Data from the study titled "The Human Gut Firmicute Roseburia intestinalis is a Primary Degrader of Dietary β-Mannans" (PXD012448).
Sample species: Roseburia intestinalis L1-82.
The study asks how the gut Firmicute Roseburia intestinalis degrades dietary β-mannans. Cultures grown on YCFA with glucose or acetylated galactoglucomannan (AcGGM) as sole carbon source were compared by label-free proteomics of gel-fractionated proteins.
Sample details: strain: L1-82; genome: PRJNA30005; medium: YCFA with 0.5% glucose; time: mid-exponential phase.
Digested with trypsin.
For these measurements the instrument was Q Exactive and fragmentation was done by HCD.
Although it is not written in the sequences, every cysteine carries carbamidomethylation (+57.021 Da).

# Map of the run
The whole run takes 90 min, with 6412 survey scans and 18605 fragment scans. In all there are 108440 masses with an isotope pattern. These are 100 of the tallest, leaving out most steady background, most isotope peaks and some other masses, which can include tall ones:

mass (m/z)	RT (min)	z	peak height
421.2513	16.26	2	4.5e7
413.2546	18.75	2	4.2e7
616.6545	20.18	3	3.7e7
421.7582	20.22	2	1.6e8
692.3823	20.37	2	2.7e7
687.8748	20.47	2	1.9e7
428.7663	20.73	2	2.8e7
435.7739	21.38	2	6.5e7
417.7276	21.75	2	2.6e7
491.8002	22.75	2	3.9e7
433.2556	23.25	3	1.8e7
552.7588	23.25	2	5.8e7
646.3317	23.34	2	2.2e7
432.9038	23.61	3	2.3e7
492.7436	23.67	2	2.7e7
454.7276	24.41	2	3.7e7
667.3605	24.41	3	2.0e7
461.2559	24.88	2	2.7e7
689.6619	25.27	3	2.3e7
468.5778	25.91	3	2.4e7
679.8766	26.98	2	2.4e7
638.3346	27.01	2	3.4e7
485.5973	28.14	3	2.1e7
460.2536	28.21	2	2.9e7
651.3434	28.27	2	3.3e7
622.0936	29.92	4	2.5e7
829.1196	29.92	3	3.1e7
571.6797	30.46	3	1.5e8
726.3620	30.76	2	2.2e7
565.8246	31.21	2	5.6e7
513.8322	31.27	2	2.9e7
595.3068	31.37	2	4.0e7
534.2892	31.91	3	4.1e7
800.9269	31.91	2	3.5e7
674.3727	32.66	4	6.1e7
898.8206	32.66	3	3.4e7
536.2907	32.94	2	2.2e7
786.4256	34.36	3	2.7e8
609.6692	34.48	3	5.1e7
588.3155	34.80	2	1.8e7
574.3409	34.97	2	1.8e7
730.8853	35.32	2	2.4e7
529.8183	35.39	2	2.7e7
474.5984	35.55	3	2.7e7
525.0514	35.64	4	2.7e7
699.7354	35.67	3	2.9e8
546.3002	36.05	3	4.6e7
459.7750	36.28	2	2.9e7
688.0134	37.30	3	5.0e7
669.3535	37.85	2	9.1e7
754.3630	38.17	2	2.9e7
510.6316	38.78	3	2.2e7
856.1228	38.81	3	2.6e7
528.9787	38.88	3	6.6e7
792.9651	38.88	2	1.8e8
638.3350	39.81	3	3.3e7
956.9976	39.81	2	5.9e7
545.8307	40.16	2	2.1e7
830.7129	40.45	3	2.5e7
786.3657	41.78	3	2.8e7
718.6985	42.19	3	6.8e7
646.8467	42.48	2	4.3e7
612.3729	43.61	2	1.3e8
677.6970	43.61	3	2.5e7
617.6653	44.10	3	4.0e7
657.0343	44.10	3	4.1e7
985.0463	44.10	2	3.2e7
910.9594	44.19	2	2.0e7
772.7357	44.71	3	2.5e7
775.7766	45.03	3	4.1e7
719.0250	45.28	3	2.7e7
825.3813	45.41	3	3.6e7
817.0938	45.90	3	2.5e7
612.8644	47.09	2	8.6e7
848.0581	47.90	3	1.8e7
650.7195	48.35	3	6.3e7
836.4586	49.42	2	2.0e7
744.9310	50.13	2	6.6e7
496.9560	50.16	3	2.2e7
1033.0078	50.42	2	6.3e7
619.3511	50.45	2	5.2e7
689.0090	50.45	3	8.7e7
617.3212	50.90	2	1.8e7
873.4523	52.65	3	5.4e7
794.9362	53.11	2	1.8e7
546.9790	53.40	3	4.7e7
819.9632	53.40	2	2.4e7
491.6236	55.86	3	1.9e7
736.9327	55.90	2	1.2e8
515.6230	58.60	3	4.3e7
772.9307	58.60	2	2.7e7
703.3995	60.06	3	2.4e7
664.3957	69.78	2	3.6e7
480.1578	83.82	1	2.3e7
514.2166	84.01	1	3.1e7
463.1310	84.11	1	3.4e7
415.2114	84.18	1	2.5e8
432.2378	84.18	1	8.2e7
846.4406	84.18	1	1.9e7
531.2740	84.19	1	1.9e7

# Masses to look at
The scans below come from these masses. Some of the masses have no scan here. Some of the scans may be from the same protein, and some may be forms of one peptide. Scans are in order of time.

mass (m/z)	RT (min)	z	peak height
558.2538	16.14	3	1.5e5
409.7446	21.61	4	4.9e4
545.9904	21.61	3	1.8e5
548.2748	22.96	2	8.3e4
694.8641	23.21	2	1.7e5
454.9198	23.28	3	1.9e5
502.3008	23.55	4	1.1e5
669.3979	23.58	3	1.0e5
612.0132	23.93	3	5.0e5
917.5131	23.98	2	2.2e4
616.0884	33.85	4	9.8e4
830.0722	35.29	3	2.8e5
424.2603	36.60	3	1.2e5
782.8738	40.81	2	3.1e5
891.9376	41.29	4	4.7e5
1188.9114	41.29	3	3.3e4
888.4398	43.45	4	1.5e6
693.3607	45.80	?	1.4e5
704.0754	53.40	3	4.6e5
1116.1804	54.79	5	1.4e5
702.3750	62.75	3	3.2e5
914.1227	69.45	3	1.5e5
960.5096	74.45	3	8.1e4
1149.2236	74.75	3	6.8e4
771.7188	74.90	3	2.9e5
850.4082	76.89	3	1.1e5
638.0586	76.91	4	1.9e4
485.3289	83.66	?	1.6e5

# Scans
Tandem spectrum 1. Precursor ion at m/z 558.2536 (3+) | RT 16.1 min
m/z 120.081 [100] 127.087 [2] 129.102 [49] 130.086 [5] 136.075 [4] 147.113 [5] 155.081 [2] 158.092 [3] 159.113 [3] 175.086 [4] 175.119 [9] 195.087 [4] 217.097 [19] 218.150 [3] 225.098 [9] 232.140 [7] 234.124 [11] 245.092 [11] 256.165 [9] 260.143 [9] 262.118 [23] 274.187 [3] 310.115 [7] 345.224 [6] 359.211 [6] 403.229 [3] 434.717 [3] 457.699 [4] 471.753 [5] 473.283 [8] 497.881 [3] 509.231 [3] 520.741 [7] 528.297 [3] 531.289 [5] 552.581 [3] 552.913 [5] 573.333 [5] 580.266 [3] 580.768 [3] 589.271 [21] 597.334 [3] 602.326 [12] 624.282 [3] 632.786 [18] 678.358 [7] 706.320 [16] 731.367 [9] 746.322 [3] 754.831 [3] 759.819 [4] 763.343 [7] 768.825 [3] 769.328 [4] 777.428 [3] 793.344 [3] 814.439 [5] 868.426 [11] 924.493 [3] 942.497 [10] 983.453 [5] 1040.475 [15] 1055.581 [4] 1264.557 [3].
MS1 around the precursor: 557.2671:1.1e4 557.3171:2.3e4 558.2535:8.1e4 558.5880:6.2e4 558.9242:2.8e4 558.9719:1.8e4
Putative IDs: {"FNFSHGDHEEQLGR": "99%"}
From: Pyruvate kinase (pyk, C7GDZ5)
Peak labels: immonium F = 120.081; b2 = 262.118; y10^2 = 589.271; y11^2 = 632.786; y12^2 = 706.320; y9 = 1040.475; y5 = 602.326; y7 = 868.426; a2 = 234.124; b2-NH3 = 245.092; y1 = 175.119; int(SH) = 225.098; y6 = 731.367; y4 = 473.283; y2 = 232.140; y13^2 = 763.343; y9^2 = 520.741; int(HGD) = 310.115; y3 = 345.224; precursor-NH3^3 M+1 = 552.913; y8 = 983.453; int(HG) = 195.087; y10-H2O^2 M+1 = 580.768; precursor-NH3^3 = 552.581; y13^3 = 509.231; y7^2 = 434.717; y13-NH3^2 = 754.831; y1-NH3 = 158.092; y10-H2O^2 = 580.266; y11 = 1264.557

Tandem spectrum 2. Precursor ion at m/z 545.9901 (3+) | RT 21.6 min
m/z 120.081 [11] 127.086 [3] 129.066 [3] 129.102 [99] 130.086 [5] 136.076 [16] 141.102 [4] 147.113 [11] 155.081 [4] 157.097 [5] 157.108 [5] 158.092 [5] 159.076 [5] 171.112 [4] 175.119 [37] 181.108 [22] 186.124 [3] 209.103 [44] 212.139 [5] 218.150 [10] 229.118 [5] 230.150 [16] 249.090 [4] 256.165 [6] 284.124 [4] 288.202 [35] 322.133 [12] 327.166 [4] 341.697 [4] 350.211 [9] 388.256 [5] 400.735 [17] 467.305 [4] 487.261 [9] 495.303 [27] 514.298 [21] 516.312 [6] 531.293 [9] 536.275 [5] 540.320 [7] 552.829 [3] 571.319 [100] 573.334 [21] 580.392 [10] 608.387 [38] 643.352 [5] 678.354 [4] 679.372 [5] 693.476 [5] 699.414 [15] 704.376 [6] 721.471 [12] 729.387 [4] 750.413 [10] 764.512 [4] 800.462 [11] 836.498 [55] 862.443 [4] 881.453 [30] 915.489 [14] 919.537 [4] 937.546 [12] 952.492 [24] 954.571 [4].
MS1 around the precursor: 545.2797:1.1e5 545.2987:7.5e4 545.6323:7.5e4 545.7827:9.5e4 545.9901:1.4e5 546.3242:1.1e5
Putative IDs: {"RPVAALLDTKGPEIR": "99%"}
From: Pyruvate kinase (pyk, C7GDZ5)
Peak labels: y5 = 571.319; b8 = 836.498; b6 = 608.387; y1 = 175.119; y2 = 288.202; b5 = 495.303; y4 = 514.298; y7^2 = 400.735; int(TK) = 230.150; y6 = 699.414; y8 = 915.489; b9 = 937.546; b7 = 721.471; y7 = 800.462; a6 = 580.392; y6^2 = 350.211; int(AAL) = 256.165; int(TK-H2O) = 212.139; a7 = 693.476; y1-NH3 = 158.092; y1-H2O = 157.108; int(LD) = 229.118; y6-NH3^2 = 341.697; int(GP) = 155.081; int(GPE) = 284.124; int(VA) = 171.112; a5 = 467.305; b9-H2O = 919.537; int(GP-CO) = 127.086; b11-H2O^2 = 552.829; int(KG) = 186.124
Likely interfering peptide: M[Oxidation]KVGVIGAGTMGQGIAK (3+), giving y1 = 147.113; y2 = 218.150; y4 = 388.256; y5 = 516.312; b5 = 531.293; y6 = 573.334; y7 = 704.376; y9 = 862.443

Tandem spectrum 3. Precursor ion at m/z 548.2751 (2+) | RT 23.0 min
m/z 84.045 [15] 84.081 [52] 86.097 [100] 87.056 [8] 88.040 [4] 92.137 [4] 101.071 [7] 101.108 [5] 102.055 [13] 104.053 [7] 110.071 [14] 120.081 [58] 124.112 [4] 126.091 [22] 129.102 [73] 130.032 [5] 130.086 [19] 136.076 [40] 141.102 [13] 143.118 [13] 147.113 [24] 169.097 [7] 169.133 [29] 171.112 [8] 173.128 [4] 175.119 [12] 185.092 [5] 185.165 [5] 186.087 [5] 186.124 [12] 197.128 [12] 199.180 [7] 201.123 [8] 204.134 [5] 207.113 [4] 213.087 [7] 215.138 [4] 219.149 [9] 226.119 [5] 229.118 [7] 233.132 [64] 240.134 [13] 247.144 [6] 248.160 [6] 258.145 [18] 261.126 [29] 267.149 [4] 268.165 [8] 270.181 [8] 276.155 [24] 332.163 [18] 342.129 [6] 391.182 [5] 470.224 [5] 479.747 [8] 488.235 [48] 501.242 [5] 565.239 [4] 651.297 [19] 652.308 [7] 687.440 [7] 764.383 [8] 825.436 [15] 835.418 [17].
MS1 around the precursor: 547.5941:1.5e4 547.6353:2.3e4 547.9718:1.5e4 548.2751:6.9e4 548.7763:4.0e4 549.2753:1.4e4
Putative IDs: {"M[Oxidation]LAIYPDEK": "99%"}
From: 6-phosphogluconolactonase (pgl_2, C7GD36)
Peak labels: immonium L/I = 86.097; y1-H2O = 129.102; a2 = 233.132; immonium K-NH3 = 84.081; y4 = 488.235; immonium Y = 136.076; b2 = 261.126; y2 = 276.155; y1 = 147.113; y1-NH3 = 130.086; y5 = 651.297; b3 = 332.163; y2-H2O = 258.145; y7 = 835.418; immonium E-H2O = 84.045; immonium E = 102.055; b2-CH4SO = 197.128; y6 = 764.383; b3-CH4SO = 268.165; immonium M = 104.053; int(PD) = 213.087; int(PDE) = 342.129; int(PD-CO) = 185.092; y4-H2O = 470.224; y3 = 391.182; immonium K = 101.108; immonium D = 88.040

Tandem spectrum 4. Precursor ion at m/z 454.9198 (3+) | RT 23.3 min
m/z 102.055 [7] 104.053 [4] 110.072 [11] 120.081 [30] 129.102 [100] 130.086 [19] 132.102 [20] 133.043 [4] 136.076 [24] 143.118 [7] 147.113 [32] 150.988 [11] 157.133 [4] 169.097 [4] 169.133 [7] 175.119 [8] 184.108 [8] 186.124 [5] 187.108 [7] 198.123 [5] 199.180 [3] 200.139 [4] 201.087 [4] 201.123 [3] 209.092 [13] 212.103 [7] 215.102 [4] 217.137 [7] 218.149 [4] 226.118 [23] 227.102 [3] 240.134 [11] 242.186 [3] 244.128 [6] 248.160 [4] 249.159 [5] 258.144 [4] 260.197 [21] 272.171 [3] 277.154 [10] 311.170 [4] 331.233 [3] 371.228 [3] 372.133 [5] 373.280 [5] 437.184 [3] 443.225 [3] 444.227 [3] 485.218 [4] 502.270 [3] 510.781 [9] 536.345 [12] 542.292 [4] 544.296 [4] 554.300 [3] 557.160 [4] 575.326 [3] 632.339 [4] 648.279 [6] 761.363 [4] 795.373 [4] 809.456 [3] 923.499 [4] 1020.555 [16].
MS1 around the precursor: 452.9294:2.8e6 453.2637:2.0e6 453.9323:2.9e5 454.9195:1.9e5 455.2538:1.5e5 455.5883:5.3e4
Putative IDs: {"VDKPNCIYILK": "99%"}
From: 6-phosphogluconolactonase (pgl_2, C7GD36)
Peak labels: y1-H2O = 129.102; y1 = 147.113; immonium Y = 136.076; y2 = 260.197; y1-NH3 = 130.086; y8 = 1020.555; y4 = 536.345; y8^2 = 510.781; a2 = 187.108; int(PNCIY) = 648.279; int(PNC) = 372.133; y3 = 373.280; int(PNCIYI) = 761.363; int(PNCI) = 485.218; b2 = 215.102; y7 = 923.499; immonium C(cam) = 133.043; y10^2 = 632.339; y2-H2O = 242.186; int(CIY) = 437.184; y6 = 809.456; y8-NH3^2 = 502.270

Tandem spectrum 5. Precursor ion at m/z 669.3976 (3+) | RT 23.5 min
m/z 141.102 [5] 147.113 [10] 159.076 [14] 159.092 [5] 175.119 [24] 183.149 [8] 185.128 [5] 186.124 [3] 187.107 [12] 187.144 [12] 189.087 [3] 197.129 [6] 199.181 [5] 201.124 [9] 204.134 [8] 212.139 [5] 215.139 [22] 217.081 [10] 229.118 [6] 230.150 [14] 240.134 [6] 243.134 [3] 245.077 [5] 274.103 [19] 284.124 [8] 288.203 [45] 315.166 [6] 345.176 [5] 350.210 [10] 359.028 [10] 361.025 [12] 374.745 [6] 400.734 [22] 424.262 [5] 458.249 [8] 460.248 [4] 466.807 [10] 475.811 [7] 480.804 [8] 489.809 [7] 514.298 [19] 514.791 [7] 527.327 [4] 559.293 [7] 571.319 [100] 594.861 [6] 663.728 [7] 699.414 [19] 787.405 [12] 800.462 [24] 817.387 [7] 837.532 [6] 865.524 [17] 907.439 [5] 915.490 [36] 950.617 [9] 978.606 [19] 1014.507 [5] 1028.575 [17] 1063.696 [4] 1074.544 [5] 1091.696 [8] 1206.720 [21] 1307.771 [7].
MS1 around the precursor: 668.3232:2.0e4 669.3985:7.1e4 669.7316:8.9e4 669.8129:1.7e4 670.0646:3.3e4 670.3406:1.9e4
Compared with scan 2, this peptide measures about 370.22 Da heavier. Recurring here: that scan's y2, y4, y5, y6, y6^2, y7, y7^2 and y8. Shifted by that mass: that scan's b5 to 865.524 (b8 here), b6 to 978.606 (b9 here), b7 to 1091.696 (b10 here), b8 to 1206.720 (b11 here), b9 to 1307.771 (b12 here).
Putative IDs: {"ELKRPVAALLDTKGPEIR": "99%"}
From: Pyruvate kinase (pyk, C7GDZ5)
Peak labels: y5 = 571.319; y2 = 288.203; y8 = 915.490; y1 = 175.119; y7 = 800.462; y7^2 = 400.734; a2 = 215.139; b11 = 1206.720; b9 = 978.606; y4 = 514.298; y6 = 699.414; y9 = 1028.575; b8 = 865.524; int(TK) = 230.150; y6^2 = 350.210; int(DT) = 217.081; a9 = 950.617; int(LD-CO) = 201.124; b10 = 1091.696; b9-H2O^2 = 480.804; int(GPE) = 284.124; y8^2 = 458.249; y9^2 = 514.791; b12 = 1307.771; b9^2 = 489.809; b11-H2O^2 = 594.861; a8 = 837.532; int(PV) = 197.129; int(LD) = 229.118; int(DTK) = 345.176; b8-H2O^2 = 424.262; int(TK-H2O) = 212.139; int(AL) = 185.128; a10 = 1063.696; b4 = 527.327; b2 = 243.134; int(DT-CO) = 189.087; int(KG) = 186.124

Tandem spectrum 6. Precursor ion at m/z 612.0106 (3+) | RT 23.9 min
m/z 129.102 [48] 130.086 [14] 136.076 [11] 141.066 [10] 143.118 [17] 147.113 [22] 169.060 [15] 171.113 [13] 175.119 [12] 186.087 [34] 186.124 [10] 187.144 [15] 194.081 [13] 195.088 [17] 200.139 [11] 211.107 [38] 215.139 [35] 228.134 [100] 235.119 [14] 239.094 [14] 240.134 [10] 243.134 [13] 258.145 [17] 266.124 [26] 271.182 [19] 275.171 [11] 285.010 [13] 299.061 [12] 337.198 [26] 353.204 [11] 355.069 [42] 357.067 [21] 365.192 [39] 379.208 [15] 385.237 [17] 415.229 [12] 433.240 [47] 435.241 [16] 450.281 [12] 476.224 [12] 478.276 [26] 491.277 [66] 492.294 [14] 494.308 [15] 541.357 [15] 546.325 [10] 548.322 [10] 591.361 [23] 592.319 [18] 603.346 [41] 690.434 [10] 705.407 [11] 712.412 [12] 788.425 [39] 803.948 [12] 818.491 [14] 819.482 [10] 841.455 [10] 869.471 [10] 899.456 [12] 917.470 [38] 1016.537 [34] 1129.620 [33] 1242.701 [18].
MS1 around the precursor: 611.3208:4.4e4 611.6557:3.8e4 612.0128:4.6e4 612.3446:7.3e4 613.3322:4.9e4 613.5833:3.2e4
Putative IDs: {"VQVAGHILVEGQGIGTQK": "99%"}
From: Pyruvate kinase (pyk, C7GDZ5)
Peak labels: b2 = 228.134; y1-H2O = 129.102; y4 = 433.240; y6 = 603.346; y8 = 788.425; int(VAGH) = 365.192; b2-NH3 = 211.107; y9 = 917.470; y10 = 1016.537; int(GQ) = 186.087; y11 = 1129.620; int(AGH) = 266.124; y1 = 147.113; b6 = 592.319; y12 = 1242.701; int(GH) = 195.088; int(VA-CO) = 143.118; y2-NH3 = 258.145; int(AGHI) = 379.208; y1-NH3 = 130.086; b8 = 818.491; int(VA) = 171.113; b9-H2O^2 = 450.281; y4-H2O = 415.229; y16^2 = 803.948; y9-H2O = 899.456; a2 = 200.139; b7 = 705.407; y2 = 275.171; b7^2 = 353.204; y5 = 546.325

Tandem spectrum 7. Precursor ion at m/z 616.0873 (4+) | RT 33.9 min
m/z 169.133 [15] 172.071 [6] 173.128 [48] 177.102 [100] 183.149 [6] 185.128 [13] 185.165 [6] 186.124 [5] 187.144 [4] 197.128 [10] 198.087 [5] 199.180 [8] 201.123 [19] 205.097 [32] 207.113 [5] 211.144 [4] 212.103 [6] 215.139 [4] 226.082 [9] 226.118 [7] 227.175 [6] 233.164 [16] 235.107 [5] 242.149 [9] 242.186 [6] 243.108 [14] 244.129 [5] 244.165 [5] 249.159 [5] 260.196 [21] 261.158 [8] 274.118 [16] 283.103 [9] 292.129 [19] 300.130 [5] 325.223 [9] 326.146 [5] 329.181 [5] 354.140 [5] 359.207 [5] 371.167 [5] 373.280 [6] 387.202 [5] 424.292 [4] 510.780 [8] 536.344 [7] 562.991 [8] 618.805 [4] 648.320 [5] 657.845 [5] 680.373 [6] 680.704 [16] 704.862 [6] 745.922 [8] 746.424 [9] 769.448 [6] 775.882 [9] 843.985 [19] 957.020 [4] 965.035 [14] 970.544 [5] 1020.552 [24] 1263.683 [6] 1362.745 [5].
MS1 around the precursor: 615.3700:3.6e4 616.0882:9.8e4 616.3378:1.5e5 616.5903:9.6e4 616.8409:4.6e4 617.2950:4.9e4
Against scan 4, the neutral mass is about 1098.58 Da heavier. Shared peaks include that scan's y2, y3, y4, y8 and y8^2.
Putative IDs: {"GFSLQNGAPVKVDKPNCIYILK": "99%"}
From: 6-phosphogluconolactonase (pgl_2, C7GD36)
Peak labels: a2 = 177.102; int(SL-CO) = 173.128; b2 = 205.097; y8 = 1020.552; y2 = 260.196; y14^2 = 843.985; int(SL) = 201.123; b3 = 292.129; b3-H2O = 274.118; int(PV-CO) = 169.133; int(QN) = 243.108; y17^2 = 965.035; int(PV) = 197.128; int(LQ) = 242.149; y12^2 M+1 = 746.424; int(PVK) = 325.223; int(IL-CO) = 199.180; y12^2 = 745.922; y14^3 = 562.991; y8^2 = 510.780; int(GAP) = 226.118; y4 = 536.344; int(PN) = 212.103; y2-H2O = 242.186; int(NG) = 172.071; y10 = 1263.683; int(IL) = 227.175; y3 = 373.280; int(FS-CO) = 207.113; int(SLQ) = 329.181; int(FS) = 235.107; int(DK) = 244.129; y11 = 1362.745; int(QNGA) = 371.167; int(QNG) = 300.130; b4-H2O = 387.202; y3^2 = 187.144; int(PVKV) = 424.292

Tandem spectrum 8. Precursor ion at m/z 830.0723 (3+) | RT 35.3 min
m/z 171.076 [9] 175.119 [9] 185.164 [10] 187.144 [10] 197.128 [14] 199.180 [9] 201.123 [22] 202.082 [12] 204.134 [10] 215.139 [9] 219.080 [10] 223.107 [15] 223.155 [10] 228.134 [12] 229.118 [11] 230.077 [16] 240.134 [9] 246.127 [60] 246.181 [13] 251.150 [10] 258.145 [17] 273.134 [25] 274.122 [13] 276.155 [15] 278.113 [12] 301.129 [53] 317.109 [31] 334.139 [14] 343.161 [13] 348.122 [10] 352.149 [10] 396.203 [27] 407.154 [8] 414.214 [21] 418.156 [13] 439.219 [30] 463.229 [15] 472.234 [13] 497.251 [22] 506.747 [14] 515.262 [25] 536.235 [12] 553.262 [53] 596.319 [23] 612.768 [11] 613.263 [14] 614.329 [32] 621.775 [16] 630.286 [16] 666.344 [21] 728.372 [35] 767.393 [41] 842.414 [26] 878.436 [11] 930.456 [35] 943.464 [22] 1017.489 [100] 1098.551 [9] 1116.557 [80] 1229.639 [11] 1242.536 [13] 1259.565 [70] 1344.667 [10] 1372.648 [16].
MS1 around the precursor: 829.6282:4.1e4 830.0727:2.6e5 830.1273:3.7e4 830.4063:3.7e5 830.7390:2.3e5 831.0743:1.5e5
Putative IDs: {"HYLTVNNTSNDIVSYTINYEK": "99%"}
From: 6-phosphogluconolactonase (pgl_2, C7GD36)
Peak labels: y8 = 1017.489; y9 = 1116.557; b11 = 1259.565; b2 = 301.129; y4 = 553.262; y6 = 767.393; b6 = 728.372; y7 = 930.456; b5 = 614.329; int(SND) = 317.109; y3 = 439.219; b3-H2O = 396.203; b7 = 842.414; a2 = 273.134; b4 = 515.262; b5-H2O = 596.319; int(TV) = 201.123; b8 = 943.464; b4-H2O = 497.251; b3 = 414.214; y5 = 666.344; y2-H2O = 258.145; b12 = 1372.648; b11^2 = 630.286; b11-NH3^2 = 621.775; int(ND) = 230.077; b8-H2O^2 = 463.229; y2 = 276.155; int(SYT-H2O) = 334.139; int(LT-H2O) = 197.128; b9-H2O^2 = 506.747; b11-NH3 = 1242.536; int(TSND) = 418.156; b8^2 = 472.234; int(NDI) = 343.161; int(SN) = 202.082; int(NY) = 278.113; y4-NH3 = 536.235; int(IN) = 228.134; y10 = 1229.639; int(DI) = 229.118; int(SYT) = 352.149; y11 = 1344.667; int(LT-CO) = 187.144; int(LT) = 215.139; y9-H2O = 1098.551; int(NYE) = 407.154

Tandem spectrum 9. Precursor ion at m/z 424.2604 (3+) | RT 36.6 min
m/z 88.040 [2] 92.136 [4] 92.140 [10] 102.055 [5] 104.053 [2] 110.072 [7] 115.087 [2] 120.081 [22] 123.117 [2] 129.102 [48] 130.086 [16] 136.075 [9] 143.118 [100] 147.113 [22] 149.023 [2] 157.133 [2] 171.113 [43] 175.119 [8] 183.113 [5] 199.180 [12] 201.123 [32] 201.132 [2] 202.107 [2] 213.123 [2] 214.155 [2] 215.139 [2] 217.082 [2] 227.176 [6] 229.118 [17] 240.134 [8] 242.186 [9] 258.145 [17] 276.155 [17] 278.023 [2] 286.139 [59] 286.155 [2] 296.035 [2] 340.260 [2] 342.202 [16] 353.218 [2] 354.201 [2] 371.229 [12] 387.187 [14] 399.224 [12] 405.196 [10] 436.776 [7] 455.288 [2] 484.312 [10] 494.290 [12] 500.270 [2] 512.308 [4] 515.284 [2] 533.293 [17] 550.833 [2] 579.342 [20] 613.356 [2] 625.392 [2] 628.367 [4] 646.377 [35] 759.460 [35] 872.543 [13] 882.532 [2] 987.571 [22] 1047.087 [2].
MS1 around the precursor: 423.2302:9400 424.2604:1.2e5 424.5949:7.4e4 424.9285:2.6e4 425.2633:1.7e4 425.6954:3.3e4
Putative IDs: {"IGLDILLKEEK": "99%"}
From: L-fuculokinase (fucK, A0AAQ2U9B3)
Peak labels: a2 = 143.118; int(GLD) = 286.139; y1-H2O = 129.102; b2 = 171.113; y6 = 759.460; y5 = 646.377; int(LD-CO) = 201.123; y1 = 147.113; y8 = 987.571; y10^2 = 579.342; y2 = 276.155; y2-H2O = 258.145; int(LD) = 229.118; y4 = 533.293; y1-NH3 = 130.086; int(LDI) = 342.202; y3-H2O = 387.187; y7 = 872.543; b4 = 399.224; int(IL-CO) = 199.180; y6-H2O^2 = 371.229; y8^2 = 494.290; y3 = 405.196; a5 = 484.312; int(LK) = 242.186; y7^2 = 436.776; int(IL) = 227.176; immonium E = 102.055; b5 = 512.308; y5-H2O = 628.367; int(LKEE) = 500.270; y4-H2O = 515.284; int(LDIL) = 455.288; y9^2 = 550.833; int(ILL) = 340.260; b6 = 625.392; immonium D = 88.040

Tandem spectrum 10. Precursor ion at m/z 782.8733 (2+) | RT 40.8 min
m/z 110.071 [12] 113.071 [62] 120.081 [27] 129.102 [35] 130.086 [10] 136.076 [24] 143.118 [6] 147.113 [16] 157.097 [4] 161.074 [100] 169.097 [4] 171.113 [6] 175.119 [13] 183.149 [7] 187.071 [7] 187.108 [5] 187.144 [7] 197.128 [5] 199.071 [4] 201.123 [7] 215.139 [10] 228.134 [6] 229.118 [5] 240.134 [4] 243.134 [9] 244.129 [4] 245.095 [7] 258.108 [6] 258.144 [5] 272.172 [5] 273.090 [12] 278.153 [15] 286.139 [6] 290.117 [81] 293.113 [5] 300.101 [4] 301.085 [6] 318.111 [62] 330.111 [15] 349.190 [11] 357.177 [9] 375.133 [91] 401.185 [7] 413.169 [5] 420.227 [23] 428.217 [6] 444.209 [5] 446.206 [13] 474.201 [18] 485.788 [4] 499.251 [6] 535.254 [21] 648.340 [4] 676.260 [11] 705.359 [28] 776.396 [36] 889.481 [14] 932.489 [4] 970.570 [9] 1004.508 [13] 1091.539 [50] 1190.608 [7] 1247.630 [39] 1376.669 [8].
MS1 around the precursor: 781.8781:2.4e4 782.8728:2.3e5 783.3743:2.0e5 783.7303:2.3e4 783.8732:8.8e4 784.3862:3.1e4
Putative IDs: unidentified

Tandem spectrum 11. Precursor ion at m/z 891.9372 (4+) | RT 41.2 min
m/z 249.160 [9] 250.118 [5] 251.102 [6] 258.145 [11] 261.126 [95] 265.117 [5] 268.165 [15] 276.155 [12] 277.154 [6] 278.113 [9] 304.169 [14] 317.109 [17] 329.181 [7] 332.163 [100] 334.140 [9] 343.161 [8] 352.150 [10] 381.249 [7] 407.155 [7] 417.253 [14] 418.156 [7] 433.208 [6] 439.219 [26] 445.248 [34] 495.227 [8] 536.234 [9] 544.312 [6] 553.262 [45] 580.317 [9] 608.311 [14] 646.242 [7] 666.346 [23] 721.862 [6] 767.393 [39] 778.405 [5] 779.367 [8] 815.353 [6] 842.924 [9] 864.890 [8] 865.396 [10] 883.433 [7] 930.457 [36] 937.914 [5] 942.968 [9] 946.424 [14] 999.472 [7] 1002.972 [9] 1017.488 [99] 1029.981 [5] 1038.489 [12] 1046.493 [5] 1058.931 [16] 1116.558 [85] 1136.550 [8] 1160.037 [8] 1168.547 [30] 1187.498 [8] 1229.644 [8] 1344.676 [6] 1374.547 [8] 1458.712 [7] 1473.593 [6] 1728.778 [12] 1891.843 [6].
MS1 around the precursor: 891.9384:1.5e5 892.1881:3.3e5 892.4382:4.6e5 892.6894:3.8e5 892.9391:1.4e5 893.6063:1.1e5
Relative to scan 3, the neutral mass is about 2469.18 Da heavier. Shared peaks include scan 3's b2, b3 and y2.
Putative IDs: {"M[Oxidation]LAIYPDEKHYLTVNNTSNDIVSYTINYEK": "99%"}
From: 6-phosphogluconolactonase (pgl_2, C7GD36)
Peak labels: b3 = 332.163; y8 = 1017.488; b2 = 261.126; y9 = 1116.558; y4 = 553.262; y6 = 767.393; y7 = 930.457; b4 = 445.248; b20^2 = 1168.547; y3 = 439.219; y5 = 666.346; int(SND) = 317.109; b3-CH4SO = 268.165; b5 = 608.311; a4 = 417.253; a3 = 304.169; y2 = 276.155; y2-H2O = 258.145; int(SYT) = 352.150; y4-NH3 = 536.234; int(IY-CO) = 249.160; int(SYT-H2O) = 334.140; int(NY) = 278.113; a5 = 580.317; y10 = 1229.644; int(NDI) = 343.161; b20^3 = 779.367; b20-NH3^2 = 1160.037; int(TSND) = 418.156; int(TIN) = 329.181; b4-CH4SO = 381.249; int(NYE) = 407.155; y12 = 1458.712; y8-H2O = 999.472; int(IY) = 277.154; b5-CH4SO = 544.312; y11 = 1344.676; int(SY) = 251.102; int(NY-CO) = 250.118; int(YT) = 265.117

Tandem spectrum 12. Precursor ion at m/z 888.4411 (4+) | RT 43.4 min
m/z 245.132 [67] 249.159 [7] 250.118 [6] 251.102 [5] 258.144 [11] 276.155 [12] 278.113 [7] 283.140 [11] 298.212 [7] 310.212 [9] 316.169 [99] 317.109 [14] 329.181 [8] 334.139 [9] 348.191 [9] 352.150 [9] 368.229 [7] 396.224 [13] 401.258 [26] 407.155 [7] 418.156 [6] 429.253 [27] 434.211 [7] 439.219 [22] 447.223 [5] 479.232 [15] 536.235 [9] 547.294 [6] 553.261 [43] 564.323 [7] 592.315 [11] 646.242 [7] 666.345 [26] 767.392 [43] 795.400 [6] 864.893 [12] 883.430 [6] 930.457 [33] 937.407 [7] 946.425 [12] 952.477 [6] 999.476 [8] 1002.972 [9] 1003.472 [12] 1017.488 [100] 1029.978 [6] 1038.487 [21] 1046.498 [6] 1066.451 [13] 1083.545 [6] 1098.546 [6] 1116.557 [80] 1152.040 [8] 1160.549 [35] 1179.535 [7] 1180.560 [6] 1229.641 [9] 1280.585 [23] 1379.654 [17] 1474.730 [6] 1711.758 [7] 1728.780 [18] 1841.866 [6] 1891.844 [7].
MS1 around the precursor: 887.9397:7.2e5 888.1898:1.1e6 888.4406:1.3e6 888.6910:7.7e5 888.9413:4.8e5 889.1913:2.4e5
Putative IDs: {"MLAIYPDEKHYLTVNNTSNDIVSYTINYEK via the M+2 peak": "70%", "MLAIYPDEKHYLTVNN[Deamidated]TSNDIVSYTINYEK via the M+1 peak": "10%", "MLAIYPDEKHYLTVN[Deamidated]NTSNDIVSYTINYEK via the M+1 peak": "10%"}
From: 6-phosphogluconolactonase (pgl_2, C7GD36)
Peak labels for the leading candidate: y8 = 1017.488; b3 = 316.169; y9 = 1116.557; b2 = 245.132; y4 = 553.261; y6 = 767.392; b20^2 = 1160.549; y7 = 930.457; b4 = 429.253; y5 = 666.345; a4 = 401.258; y3 = 439.219; int(SND) = 317.109; y2 = 276.155; b5 = 592.315; y2-H2O = 258.144; y4-NH3 = 536.235; int(SYT-H2O) = 334.139; int(AIY) = 348.191; y10 = 1229.641; int(SYT) = 352.150; b20-NH3^2 = 1152.040; int(TIN) = 329.181; a5 = 564.323; int(LAI) = 298.212; int(NY) = 278.113; int(NYE) = 407.155; int(NY-CO) = 250.118; int(TSND) = 418.156; precursor-H2O^4 = 883.430; y9-H2O = 1098.546; b12 = 1474.730; int(SY) = 251.102

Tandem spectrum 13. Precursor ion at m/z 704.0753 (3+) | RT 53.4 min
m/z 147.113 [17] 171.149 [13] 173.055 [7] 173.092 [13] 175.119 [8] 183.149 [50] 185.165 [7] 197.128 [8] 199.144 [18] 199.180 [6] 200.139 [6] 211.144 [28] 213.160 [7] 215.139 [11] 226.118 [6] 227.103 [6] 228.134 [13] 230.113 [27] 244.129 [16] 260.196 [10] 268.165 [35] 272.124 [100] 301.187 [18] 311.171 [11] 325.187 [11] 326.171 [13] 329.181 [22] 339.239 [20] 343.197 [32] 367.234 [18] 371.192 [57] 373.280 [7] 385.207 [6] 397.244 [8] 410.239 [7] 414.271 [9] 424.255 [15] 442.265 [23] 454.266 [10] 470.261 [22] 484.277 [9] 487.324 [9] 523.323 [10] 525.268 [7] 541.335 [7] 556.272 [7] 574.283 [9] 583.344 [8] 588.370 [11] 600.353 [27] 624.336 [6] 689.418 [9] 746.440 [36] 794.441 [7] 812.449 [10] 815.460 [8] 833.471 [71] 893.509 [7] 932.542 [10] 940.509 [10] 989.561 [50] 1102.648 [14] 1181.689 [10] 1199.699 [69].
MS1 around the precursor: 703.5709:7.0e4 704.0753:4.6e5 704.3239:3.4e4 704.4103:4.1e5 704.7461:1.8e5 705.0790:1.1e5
Putative IDs: {"GDVVVLTAGVPLGVSGTTNLIK": "99%"}
From: Pyruvate kinase (pyk, C7GDZ5)
Peak labels: b3 = 272.124; y8 = 833.471; y12 = 1199.699; b4 = 371.192; int(PL-CO) = 183.149; y10 = 989.561; y7 = 746.440; int(PLG) = 268.165; a4 = 343.197; int(PL) = 211.144; y12^2 = 600.353; int(TAG) = 230.113; a5 = 442.265; int(TNL) = 329.181; b5 = 470.261; int(GVPL) = 367.234; int(VV) = 199.144; y1 = 147.113; a3 = 244.129; y11 = 1102.648; int(TA) = 173.092; int(NL) = 228.134; int(VV-CO) = 171.149; int(AGVP) = 325.187; int(LT) = 215.139; int(TNL-H2O) = 311.171; y5 = 588.370; y9 = 932.542; b9 = 812.449; y2 = 260.196; int(PLGVS) = 454.266; y12-H2O = 1181.689; y6 = 689.418; y4 = 487.324; int(VP) = 197.128; y8-H2O = 815.460; b6 = 583.344; b2 = 173.055; int(VL-CO) = 185.165; b9-H2O = 794.441; int(VL) = 213.160; y3 = 373.280; b10-H2O = 893.509; int(NL-CO) = 200.139

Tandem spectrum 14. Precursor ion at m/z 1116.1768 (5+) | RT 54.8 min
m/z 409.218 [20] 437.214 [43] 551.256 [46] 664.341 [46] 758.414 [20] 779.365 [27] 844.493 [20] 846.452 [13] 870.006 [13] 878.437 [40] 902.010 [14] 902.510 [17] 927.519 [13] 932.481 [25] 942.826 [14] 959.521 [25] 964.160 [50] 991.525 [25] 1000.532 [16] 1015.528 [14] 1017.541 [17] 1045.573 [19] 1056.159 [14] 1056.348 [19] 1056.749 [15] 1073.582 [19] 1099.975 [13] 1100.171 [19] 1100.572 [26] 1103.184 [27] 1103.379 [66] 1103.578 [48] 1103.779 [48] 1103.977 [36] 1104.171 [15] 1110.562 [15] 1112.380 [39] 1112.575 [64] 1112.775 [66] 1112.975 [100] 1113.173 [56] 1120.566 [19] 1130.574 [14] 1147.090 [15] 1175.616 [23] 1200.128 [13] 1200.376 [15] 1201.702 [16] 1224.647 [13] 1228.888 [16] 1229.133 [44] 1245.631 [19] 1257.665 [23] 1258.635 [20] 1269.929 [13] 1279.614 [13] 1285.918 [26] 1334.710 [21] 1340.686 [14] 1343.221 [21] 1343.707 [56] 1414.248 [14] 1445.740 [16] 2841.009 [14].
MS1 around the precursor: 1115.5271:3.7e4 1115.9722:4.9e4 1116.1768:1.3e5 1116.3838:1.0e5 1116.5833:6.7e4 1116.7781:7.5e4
Putative IDs: unassigned

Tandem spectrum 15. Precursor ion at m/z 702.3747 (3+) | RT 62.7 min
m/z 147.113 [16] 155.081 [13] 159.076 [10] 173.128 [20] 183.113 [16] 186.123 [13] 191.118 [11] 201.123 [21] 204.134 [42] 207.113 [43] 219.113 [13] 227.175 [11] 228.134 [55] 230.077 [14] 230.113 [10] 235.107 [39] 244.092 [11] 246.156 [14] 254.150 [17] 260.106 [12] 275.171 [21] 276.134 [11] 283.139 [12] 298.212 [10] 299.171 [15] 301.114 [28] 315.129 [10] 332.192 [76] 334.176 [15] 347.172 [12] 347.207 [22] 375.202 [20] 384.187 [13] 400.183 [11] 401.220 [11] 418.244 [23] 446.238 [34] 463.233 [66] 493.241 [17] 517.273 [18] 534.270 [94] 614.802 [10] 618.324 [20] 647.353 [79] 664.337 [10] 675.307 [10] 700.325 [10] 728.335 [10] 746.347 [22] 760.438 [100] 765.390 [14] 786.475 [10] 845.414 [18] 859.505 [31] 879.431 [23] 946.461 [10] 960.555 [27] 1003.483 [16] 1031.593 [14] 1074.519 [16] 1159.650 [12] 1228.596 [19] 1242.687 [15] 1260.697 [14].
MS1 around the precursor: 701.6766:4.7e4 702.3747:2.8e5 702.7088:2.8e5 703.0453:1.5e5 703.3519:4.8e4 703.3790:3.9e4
Putative IDs: {"AGVFAGGDAVTGAATVILAMGAGK": "99%"}
From: Glutamate synthase (NADPH), homotetrameric (gltA, C7G817)
Peak labels: y8 = 760.438; y6 = 534.270; y7 = 647.353; y4 = 332.192; y5 = 463.233; b3 = 228.134; y2 = 204.134; b5 = 446.238; y9 = 859.505; int(AGGD) = 301.114; y10 = 960.555; a5 = 418.244; b9 = 746.347; a4 = 347.207; int(VT) = 201.123; y3 = 275.171; int(VT-CO) = 173.128; b4 = 375.202; b15-H2O = 1228.596; b10 = 845.414; b13 = 1074.519; int(VT-H2O) = 183.113; b12 = 1003.483; y1 = 147.113; y14-H2O = 1242.687; y14 = 1260.697; y11 = 1031.593; int(GGD) = 230.077; y2-H2O = 186.123; int(FA) = 219.113; y13 = 1159.650; int(AMG) = 260.106; int(IL) = 227.175; int(FA-CO) = 191.118; int(FAG) = 276.134; int(GDA) = 244.092; int(TG) = 159.076; b9-H2O = 728.335; b11 = 946.461; int(ILA) = 298.212; int(TGA) = 230.113; b8 = 675.307

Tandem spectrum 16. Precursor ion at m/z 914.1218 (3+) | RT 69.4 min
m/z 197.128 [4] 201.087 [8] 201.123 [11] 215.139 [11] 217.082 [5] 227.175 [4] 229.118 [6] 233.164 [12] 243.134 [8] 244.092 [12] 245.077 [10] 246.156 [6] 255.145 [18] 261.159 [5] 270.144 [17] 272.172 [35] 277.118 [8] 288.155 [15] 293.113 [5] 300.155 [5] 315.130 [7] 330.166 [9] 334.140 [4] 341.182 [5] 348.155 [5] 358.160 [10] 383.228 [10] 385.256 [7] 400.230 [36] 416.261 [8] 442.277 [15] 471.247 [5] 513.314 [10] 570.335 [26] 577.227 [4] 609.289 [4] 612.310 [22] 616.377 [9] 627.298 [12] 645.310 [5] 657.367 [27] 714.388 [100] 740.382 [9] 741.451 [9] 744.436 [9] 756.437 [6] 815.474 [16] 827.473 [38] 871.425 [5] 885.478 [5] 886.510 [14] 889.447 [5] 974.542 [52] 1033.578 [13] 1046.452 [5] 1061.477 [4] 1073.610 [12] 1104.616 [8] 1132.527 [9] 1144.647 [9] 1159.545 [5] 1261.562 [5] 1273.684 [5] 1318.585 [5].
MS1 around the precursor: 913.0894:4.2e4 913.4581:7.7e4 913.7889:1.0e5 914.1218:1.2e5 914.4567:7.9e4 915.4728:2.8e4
Putative IDs: {"SVTIDELMENEGFEAVFIGSGAGLPR via the M+2 peak": "99%"}
From: Glutamate synthase (NADPH), homotetrameric (gltA, C7G817)
Peak labels: y8 = 714.388; y10 = 974.542; y9 = 827.473; y2 = 272.172; y7 = 657.367; y6 = 570.335; y2-NH3 = 255.145; b3-H2O = 270.144; b3 = 288.155; y4 = 442.277; y11 = 1073.610; b6-H2O = 627.298; int(EN) = 244.092; int(FI-CO) = 233.164; int(TI) = 215.139; int(VT) = 201.123; y5 = 513.314; b4-H2O = 383.228; int(IDE) = 358.160; int(DE) = 245.077; b10 = 1132.527; int(TID) = 330.166; b7-H2O = 740.382; y12 = 1144.647; int(FE) = 277.118; int(EL) = 243.134; int(EA) = 201.087; y3 = 385.256; int(ID) = 229.118; b12 = 1318.585; b11 = 1261.562; y13 = 1273.684; b6 = 645.310; int(FI) = 261.159; b8-H2O = 871.425; int(DE-CO) = 217.082; int(FEA) = 348.155; int(EAV) = 300.155; int(IDEL) = 471.247; int(TI-H2O) = 197.128; int(EGF) = 334.140

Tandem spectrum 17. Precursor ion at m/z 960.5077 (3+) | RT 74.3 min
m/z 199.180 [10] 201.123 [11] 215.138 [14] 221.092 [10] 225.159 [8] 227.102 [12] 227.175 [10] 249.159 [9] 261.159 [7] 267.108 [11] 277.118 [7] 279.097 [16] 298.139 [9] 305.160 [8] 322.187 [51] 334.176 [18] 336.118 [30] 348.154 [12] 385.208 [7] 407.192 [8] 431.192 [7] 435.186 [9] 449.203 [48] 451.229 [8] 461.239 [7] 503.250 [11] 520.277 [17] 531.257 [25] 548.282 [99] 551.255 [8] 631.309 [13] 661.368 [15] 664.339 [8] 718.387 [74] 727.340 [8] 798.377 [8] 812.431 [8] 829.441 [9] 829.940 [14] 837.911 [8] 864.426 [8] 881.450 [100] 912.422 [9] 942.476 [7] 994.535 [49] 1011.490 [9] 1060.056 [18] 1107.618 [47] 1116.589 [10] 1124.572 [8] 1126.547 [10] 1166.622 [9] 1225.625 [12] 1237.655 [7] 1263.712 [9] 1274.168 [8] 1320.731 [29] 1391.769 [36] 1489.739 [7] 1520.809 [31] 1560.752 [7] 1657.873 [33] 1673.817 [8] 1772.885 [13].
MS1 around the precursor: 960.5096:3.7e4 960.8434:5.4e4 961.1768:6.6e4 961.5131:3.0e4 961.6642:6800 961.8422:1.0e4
Putative IDs: {"LGYDVTIFEALHEAGGVLIYGIPEFR": "99%"}
From: Glutamate synthase (NADPH), homotetrameric (gltA, C7G817)
Peak labels: y7 = 881.450; y6 = 718.387; y2 = 322.187; y8 = 994.535; b4 = 449.203; y9 = 1107.618; y13 = 1391.769; y15 = 1657.873; y14 = 1520.809; int(GYD) = 336.118; y12 = 1320.731; y4-NH3 = 531.257; b3 = 334.176; int(YD) = 279.097; y5 = 661.368; y15^2 M+1 = 829.940; int(TI) = 215.138; b6-H2O = 631.309; b17 = 1772.885; int(FEA) = 348.154; int(PE) = 227.102; int(HE) = 267.108; int(VT) = 201.123; int(GY) = 221.092; int(LI) = 227.175; int(LI-CO) = 199.180; int(GYDV) = 435.186; y11 = 1263.712; y15^2 = 829.441; b22^2 = 1166.622; y3 = 451.229; y7-NH3 = 864.426; y2-NH3 = 305.160; b16 = 1673.817; int(IFEA) = 461.239; int(IF) = 261.159; b4-H2O = 431.192; int(FE) = 277.118

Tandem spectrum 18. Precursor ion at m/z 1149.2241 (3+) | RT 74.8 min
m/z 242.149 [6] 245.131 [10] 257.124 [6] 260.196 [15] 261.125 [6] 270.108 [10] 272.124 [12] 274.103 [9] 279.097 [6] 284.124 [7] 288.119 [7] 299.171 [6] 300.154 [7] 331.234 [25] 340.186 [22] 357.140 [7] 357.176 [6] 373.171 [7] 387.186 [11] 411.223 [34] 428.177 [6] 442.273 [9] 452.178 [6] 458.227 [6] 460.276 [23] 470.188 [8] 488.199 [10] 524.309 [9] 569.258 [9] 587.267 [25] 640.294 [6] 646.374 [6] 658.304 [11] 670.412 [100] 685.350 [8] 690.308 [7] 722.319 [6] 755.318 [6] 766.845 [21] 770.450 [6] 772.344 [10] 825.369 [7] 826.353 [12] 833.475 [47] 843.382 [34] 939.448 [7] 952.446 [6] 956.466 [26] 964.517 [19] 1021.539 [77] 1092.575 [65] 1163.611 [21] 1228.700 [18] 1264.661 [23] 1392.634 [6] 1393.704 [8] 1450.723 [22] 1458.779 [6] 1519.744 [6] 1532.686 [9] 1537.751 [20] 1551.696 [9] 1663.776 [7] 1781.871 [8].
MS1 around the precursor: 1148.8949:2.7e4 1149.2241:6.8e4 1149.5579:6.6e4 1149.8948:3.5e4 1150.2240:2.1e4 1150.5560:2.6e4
Putative IDs: {"AEATDVANAIYDGTSAIMLSGETAAGMYPIEALK via the M+1 peak": "99%"}
From: Pyruvate kinase (pyk, C7GDZ5)
Peak labels: y6 = 670.412; y9 = 1021.539; y10 = 1092.575; y7 = 833.475; int(PIEA) = 411.223; b9 = 843.382; b10 = 956.466; y3 = 331.234; b6 = 587.267; y12 = 1264.661; y4 = 460.276; int(PIE) = 340.186; y14 = 1450.723; y11 = 1163.611; y15 = 1537.751; y8 = 964.517; y2 = 260.196; b9-NH3 = 826.353; b3 = 272.124; b7 = 658.304; int(ATDV) = 387.186; int(ATD-H2O) = 270.108; b5 = 488.199; int(IM) = 245.131; b8 = 772.344; b6-H2O = 569.258; b16-H2O = 1532.686; int(PIEAL) = 524.309; int(DGT) = 274.103; y17 = 1781.871; y13 = 1393.704; b5-H2O = 470.188; b9-H2O = 825.369; b4 = 373.171; int(ATD) = 288.119; b17 = 1663.776; b10-NH3 = 939.448; b7-H2O = 640.294; b14 = 1392.634; int(ANA) = 257.124; int(NAI) = 299.171; y15-H2O = 1519.744; b8-NH3 = 755.318; int(YD) = 279.097; int(YP) = 261.125

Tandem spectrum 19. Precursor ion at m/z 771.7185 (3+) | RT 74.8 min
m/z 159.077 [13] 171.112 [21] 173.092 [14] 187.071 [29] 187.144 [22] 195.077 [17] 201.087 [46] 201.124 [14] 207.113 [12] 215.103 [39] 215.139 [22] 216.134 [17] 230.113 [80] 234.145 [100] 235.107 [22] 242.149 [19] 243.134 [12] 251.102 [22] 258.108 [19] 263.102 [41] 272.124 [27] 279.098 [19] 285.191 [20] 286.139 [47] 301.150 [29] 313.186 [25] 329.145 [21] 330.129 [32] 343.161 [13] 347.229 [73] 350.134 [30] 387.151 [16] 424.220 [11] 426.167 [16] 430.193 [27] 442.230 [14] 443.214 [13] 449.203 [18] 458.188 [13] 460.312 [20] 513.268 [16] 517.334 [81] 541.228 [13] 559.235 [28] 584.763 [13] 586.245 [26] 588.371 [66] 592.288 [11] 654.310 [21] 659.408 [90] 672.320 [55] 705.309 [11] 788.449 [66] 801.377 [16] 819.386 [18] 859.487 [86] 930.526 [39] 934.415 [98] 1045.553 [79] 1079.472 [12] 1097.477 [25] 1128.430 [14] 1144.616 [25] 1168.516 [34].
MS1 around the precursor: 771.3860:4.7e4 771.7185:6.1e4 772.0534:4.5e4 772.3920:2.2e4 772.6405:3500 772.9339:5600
Putative IDs: {"TQAEELFDYAVDAAEAAGIISK via the M+1 peak": "99%"}
From: Pyruvate kinase (pyk, C7GDZ5)
Peak labels: y2 = 234.145; b8 = 934.415; y7 = 659.408; y9 = 859.487; y5 = 517.334; b2 = 230.113; y11 = 1045.553; y3 = 347.229; y6 = 588.371; y8 = 788.449; b6 = 672.320; int(AVD) = 286.139; int(AE) = 201.087; int(FD) = 263.102; int(VD) = 215.103; y10 = 930.526; b10 = 1168.516; int(AEE) = 330.129; int(DYA) = 350.134; int(DA) = 187.071; b3 = 301.150; b5 = 559.235; int(AAE) = 272.124; b4 = 430.193; int(AAGI) = 313.186; b9 = 1097.477; y12 = 1144.616; int(DY-CO) = 251.102; int(YA) = 235.107; int(EL-CO) = 215.139; int(QAE) = 329.145; int(AV) = 171.112; b6-H2O = 654.310; y4 = 460.312; int(DY) = 279.098; int(DAA) = 258.108; int(AGI) = 242.149; b7 = 819.386; int(DYAV) = 449.203; y2-H2O = 216.134; int(DAAE) = 387.151; b7-H2O = 801.377; int(FDY) = 426.167; int(AE-CO) = 173.092; int(IS) = 201.124; int(QAEE) = 458.188; int(DA-CO) = 159.077; int(AAEA) = 343.161; int(AEEL) = 443.214; b5-H2O = 541.228; b9-H2O = 1079.472; int(EL) = 243.134; int(YA-CO) = 207.113

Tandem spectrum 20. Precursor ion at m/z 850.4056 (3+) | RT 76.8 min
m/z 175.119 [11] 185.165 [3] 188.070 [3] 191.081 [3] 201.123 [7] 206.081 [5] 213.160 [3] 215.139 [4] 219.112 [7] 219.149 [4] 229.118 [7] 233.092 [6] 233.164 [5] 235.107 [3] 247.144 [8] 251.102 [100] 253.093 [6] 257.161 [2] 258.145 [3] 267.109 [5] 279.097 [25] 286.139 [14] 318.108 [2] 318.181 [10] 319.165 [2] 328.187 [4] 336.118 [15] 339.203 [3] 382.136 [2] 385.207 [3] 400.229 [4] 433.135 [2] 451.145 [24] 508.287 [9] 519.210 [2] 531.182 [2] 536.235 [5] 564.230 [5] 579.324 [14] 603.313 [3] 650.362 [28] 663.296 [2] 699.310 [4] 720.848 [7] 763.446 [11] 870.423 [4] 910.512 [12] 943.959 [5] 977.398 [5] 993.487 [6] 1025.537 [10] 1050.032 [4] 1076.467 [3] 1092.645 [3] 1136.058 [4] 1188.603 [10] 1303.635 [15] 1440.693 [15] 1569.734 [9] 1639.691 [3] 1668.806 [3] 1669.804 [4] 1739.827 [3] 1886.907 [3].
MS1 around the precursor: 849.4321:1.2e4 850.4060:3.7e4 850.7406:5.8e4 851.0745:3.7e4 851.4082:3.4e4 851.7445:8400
Putative IDs: {"DYGDIVFAVEHDYDFIAASFVR": "99%"}
From: Pyruvate kinase (pyk, C7GDZ5)
Peak labels: a2 = 251.102; y6 = 650.362; b2 = 279.097; b4 = 451.145; b3 = 336.118; y11 = 1303.635; y12 = 1440.693; y5 = 579.324; int(GDI) = 286.139; y8 = 910.512; y1 = 175.119; y7 = 763.446; int(VFA) = 318.181; y9 = 1025.537; y10 = 1188.603; y4 = 508.287; y13 = 1569.734; int(VF) = 247.144; int(DI-CO) = 201.123; y12^2 = 720.848; int(DI) = 229.118; int(FA) = 219.112; y17^2 = 993.487; int(HD) = 253.093; a5 = 536.235; b5 = 564.230; y16^2 = 943.959; int(EH) = 267.109; y20^2 = 1136.058; y15^2 = 870.423; int(DIV) = 328.187; y14 M+1 = 1669.804; y18^2 = 1050.032; int(VF-CO) = 219.149; int(IV-CO) = 185.165; y14 = 1668.806; y15 = 1739.827; int(GDIV) = 385.207; int(IV) = 213.160; b14 = 1639.691; y16 = 1886.907; int(SF) = 235.107; b4-H2O = 433.135; int(EHD) = 382.136; y2-NH3 = 257.161; b3-H2O = 318.108; b6 = 663.296; int(HDYD) = 531.182

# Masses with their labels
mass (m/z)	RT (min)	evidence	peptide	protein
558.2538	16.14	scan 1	FNFSHGDHEEQLGR	pyk
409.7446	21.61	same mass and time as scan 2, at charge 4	RPVAALLDTKGPEIR	pyk
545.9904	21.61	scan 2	RPVAALLDTKGPEIR	pyk
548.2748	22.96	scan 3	M[Oxidation]LAIYPDEK	6-phosphogluconolactonase (C7GD36)
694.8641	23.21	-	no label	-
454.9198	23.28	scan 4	VDKPNCIYILK	6-phosphogluconolactonase (C7GD36)
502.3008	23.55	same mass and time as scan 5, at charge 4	ELKRPVAALLDTKGPEIR	pyk
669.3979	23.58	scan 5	ELKRPVAALLDTKGPEIR	pyk
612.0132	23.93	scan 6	VQVAGHILVEGQGIGTQK	pyk
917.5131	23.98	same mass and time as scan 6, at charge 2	VQVAGHILVEGQGIGTQK	pyk
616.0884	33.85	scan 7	GFSLQNGAPVKVDKPNCIYILK	6-phosphogluconolactonase (C7GD36)
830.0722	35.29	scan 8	HYLTVNNTSNDIVSYTINYEK	6-phosphogluconolactonase (C7GD36)
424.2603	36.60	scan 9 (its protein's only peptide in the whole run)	IGLDILLKEEK	fucK (rests on one peptide)
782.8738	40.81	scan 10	no label	-
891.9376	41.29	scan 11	M[Oxidation]LAIYPDEKHYLTVNNTSNDIVSYTINYEK	6-phosphogluconolactonase (C7GD36)
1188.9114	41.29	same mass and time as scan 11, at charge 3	M[Oxidation]LAIYPDEKHYLTVNNTSNDIVSYTINYEK	6-phosphogluconolactonase (C7GD36)
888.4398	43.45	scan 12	MLAIYPDEKHYLTVNNTSNDIVSYTINYEK via the M+2 peak (uncertain)	6-phosphogluconolactonase (C7GD36)
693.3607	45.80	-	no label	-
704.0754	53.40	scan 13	GDVVVLTAGVPLGVSGTTNLIK	pyk
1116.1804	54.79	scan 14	no label	-
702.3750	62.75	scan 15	AGVFAGGDAVTGAATVILAMGAGK	gltA
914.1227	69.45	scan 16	SVTIDELMENEGFEAVFIGSGAGLPR via the M+2 peak	gltA
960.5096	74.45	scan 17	LGYDVTIFEALHEAGGVLIYGIPEFR	gltA
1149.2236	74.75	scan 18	AEATDVANAIYDGTSAIMLSGETAAGMYPIEALK via the M+1 peak	pyk
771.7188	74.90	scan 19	TQAEELFDYAVDAAEAAGIISK via the M+1 peak	pyk
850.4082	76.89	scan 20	DYGDIVFAVEHDYDFIAASFVR	pyk
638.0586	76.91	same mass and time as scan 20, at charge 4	DYGDIVFAVEHDYDFIAASFVR	pyk
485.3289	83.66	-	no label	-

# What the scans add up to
- Scans 1, 2, 5, 6, 13, 18, 19 and 20: 8 peptides of Pyruvate kinase (pyk, C7GDZ5). These scans cover residues 34-47, 57-74, 186-207, 305-338 and 438-499 of its 592 residues.
- Scans 3, 4, 7, 8, 11 and 12: 5 peptides of 6-phosphogluconolactonase (pgl_2, C7GD36). These scans cover residues 298-349 of its 352 residues.
- Scans 15, 16 and 17: 3 peptides of Glutamate synthase (NADPH), homotetrameric (gltA, C7G817). These scans cover residues 160-185, 215-240 and 425-448 of its 461 residues.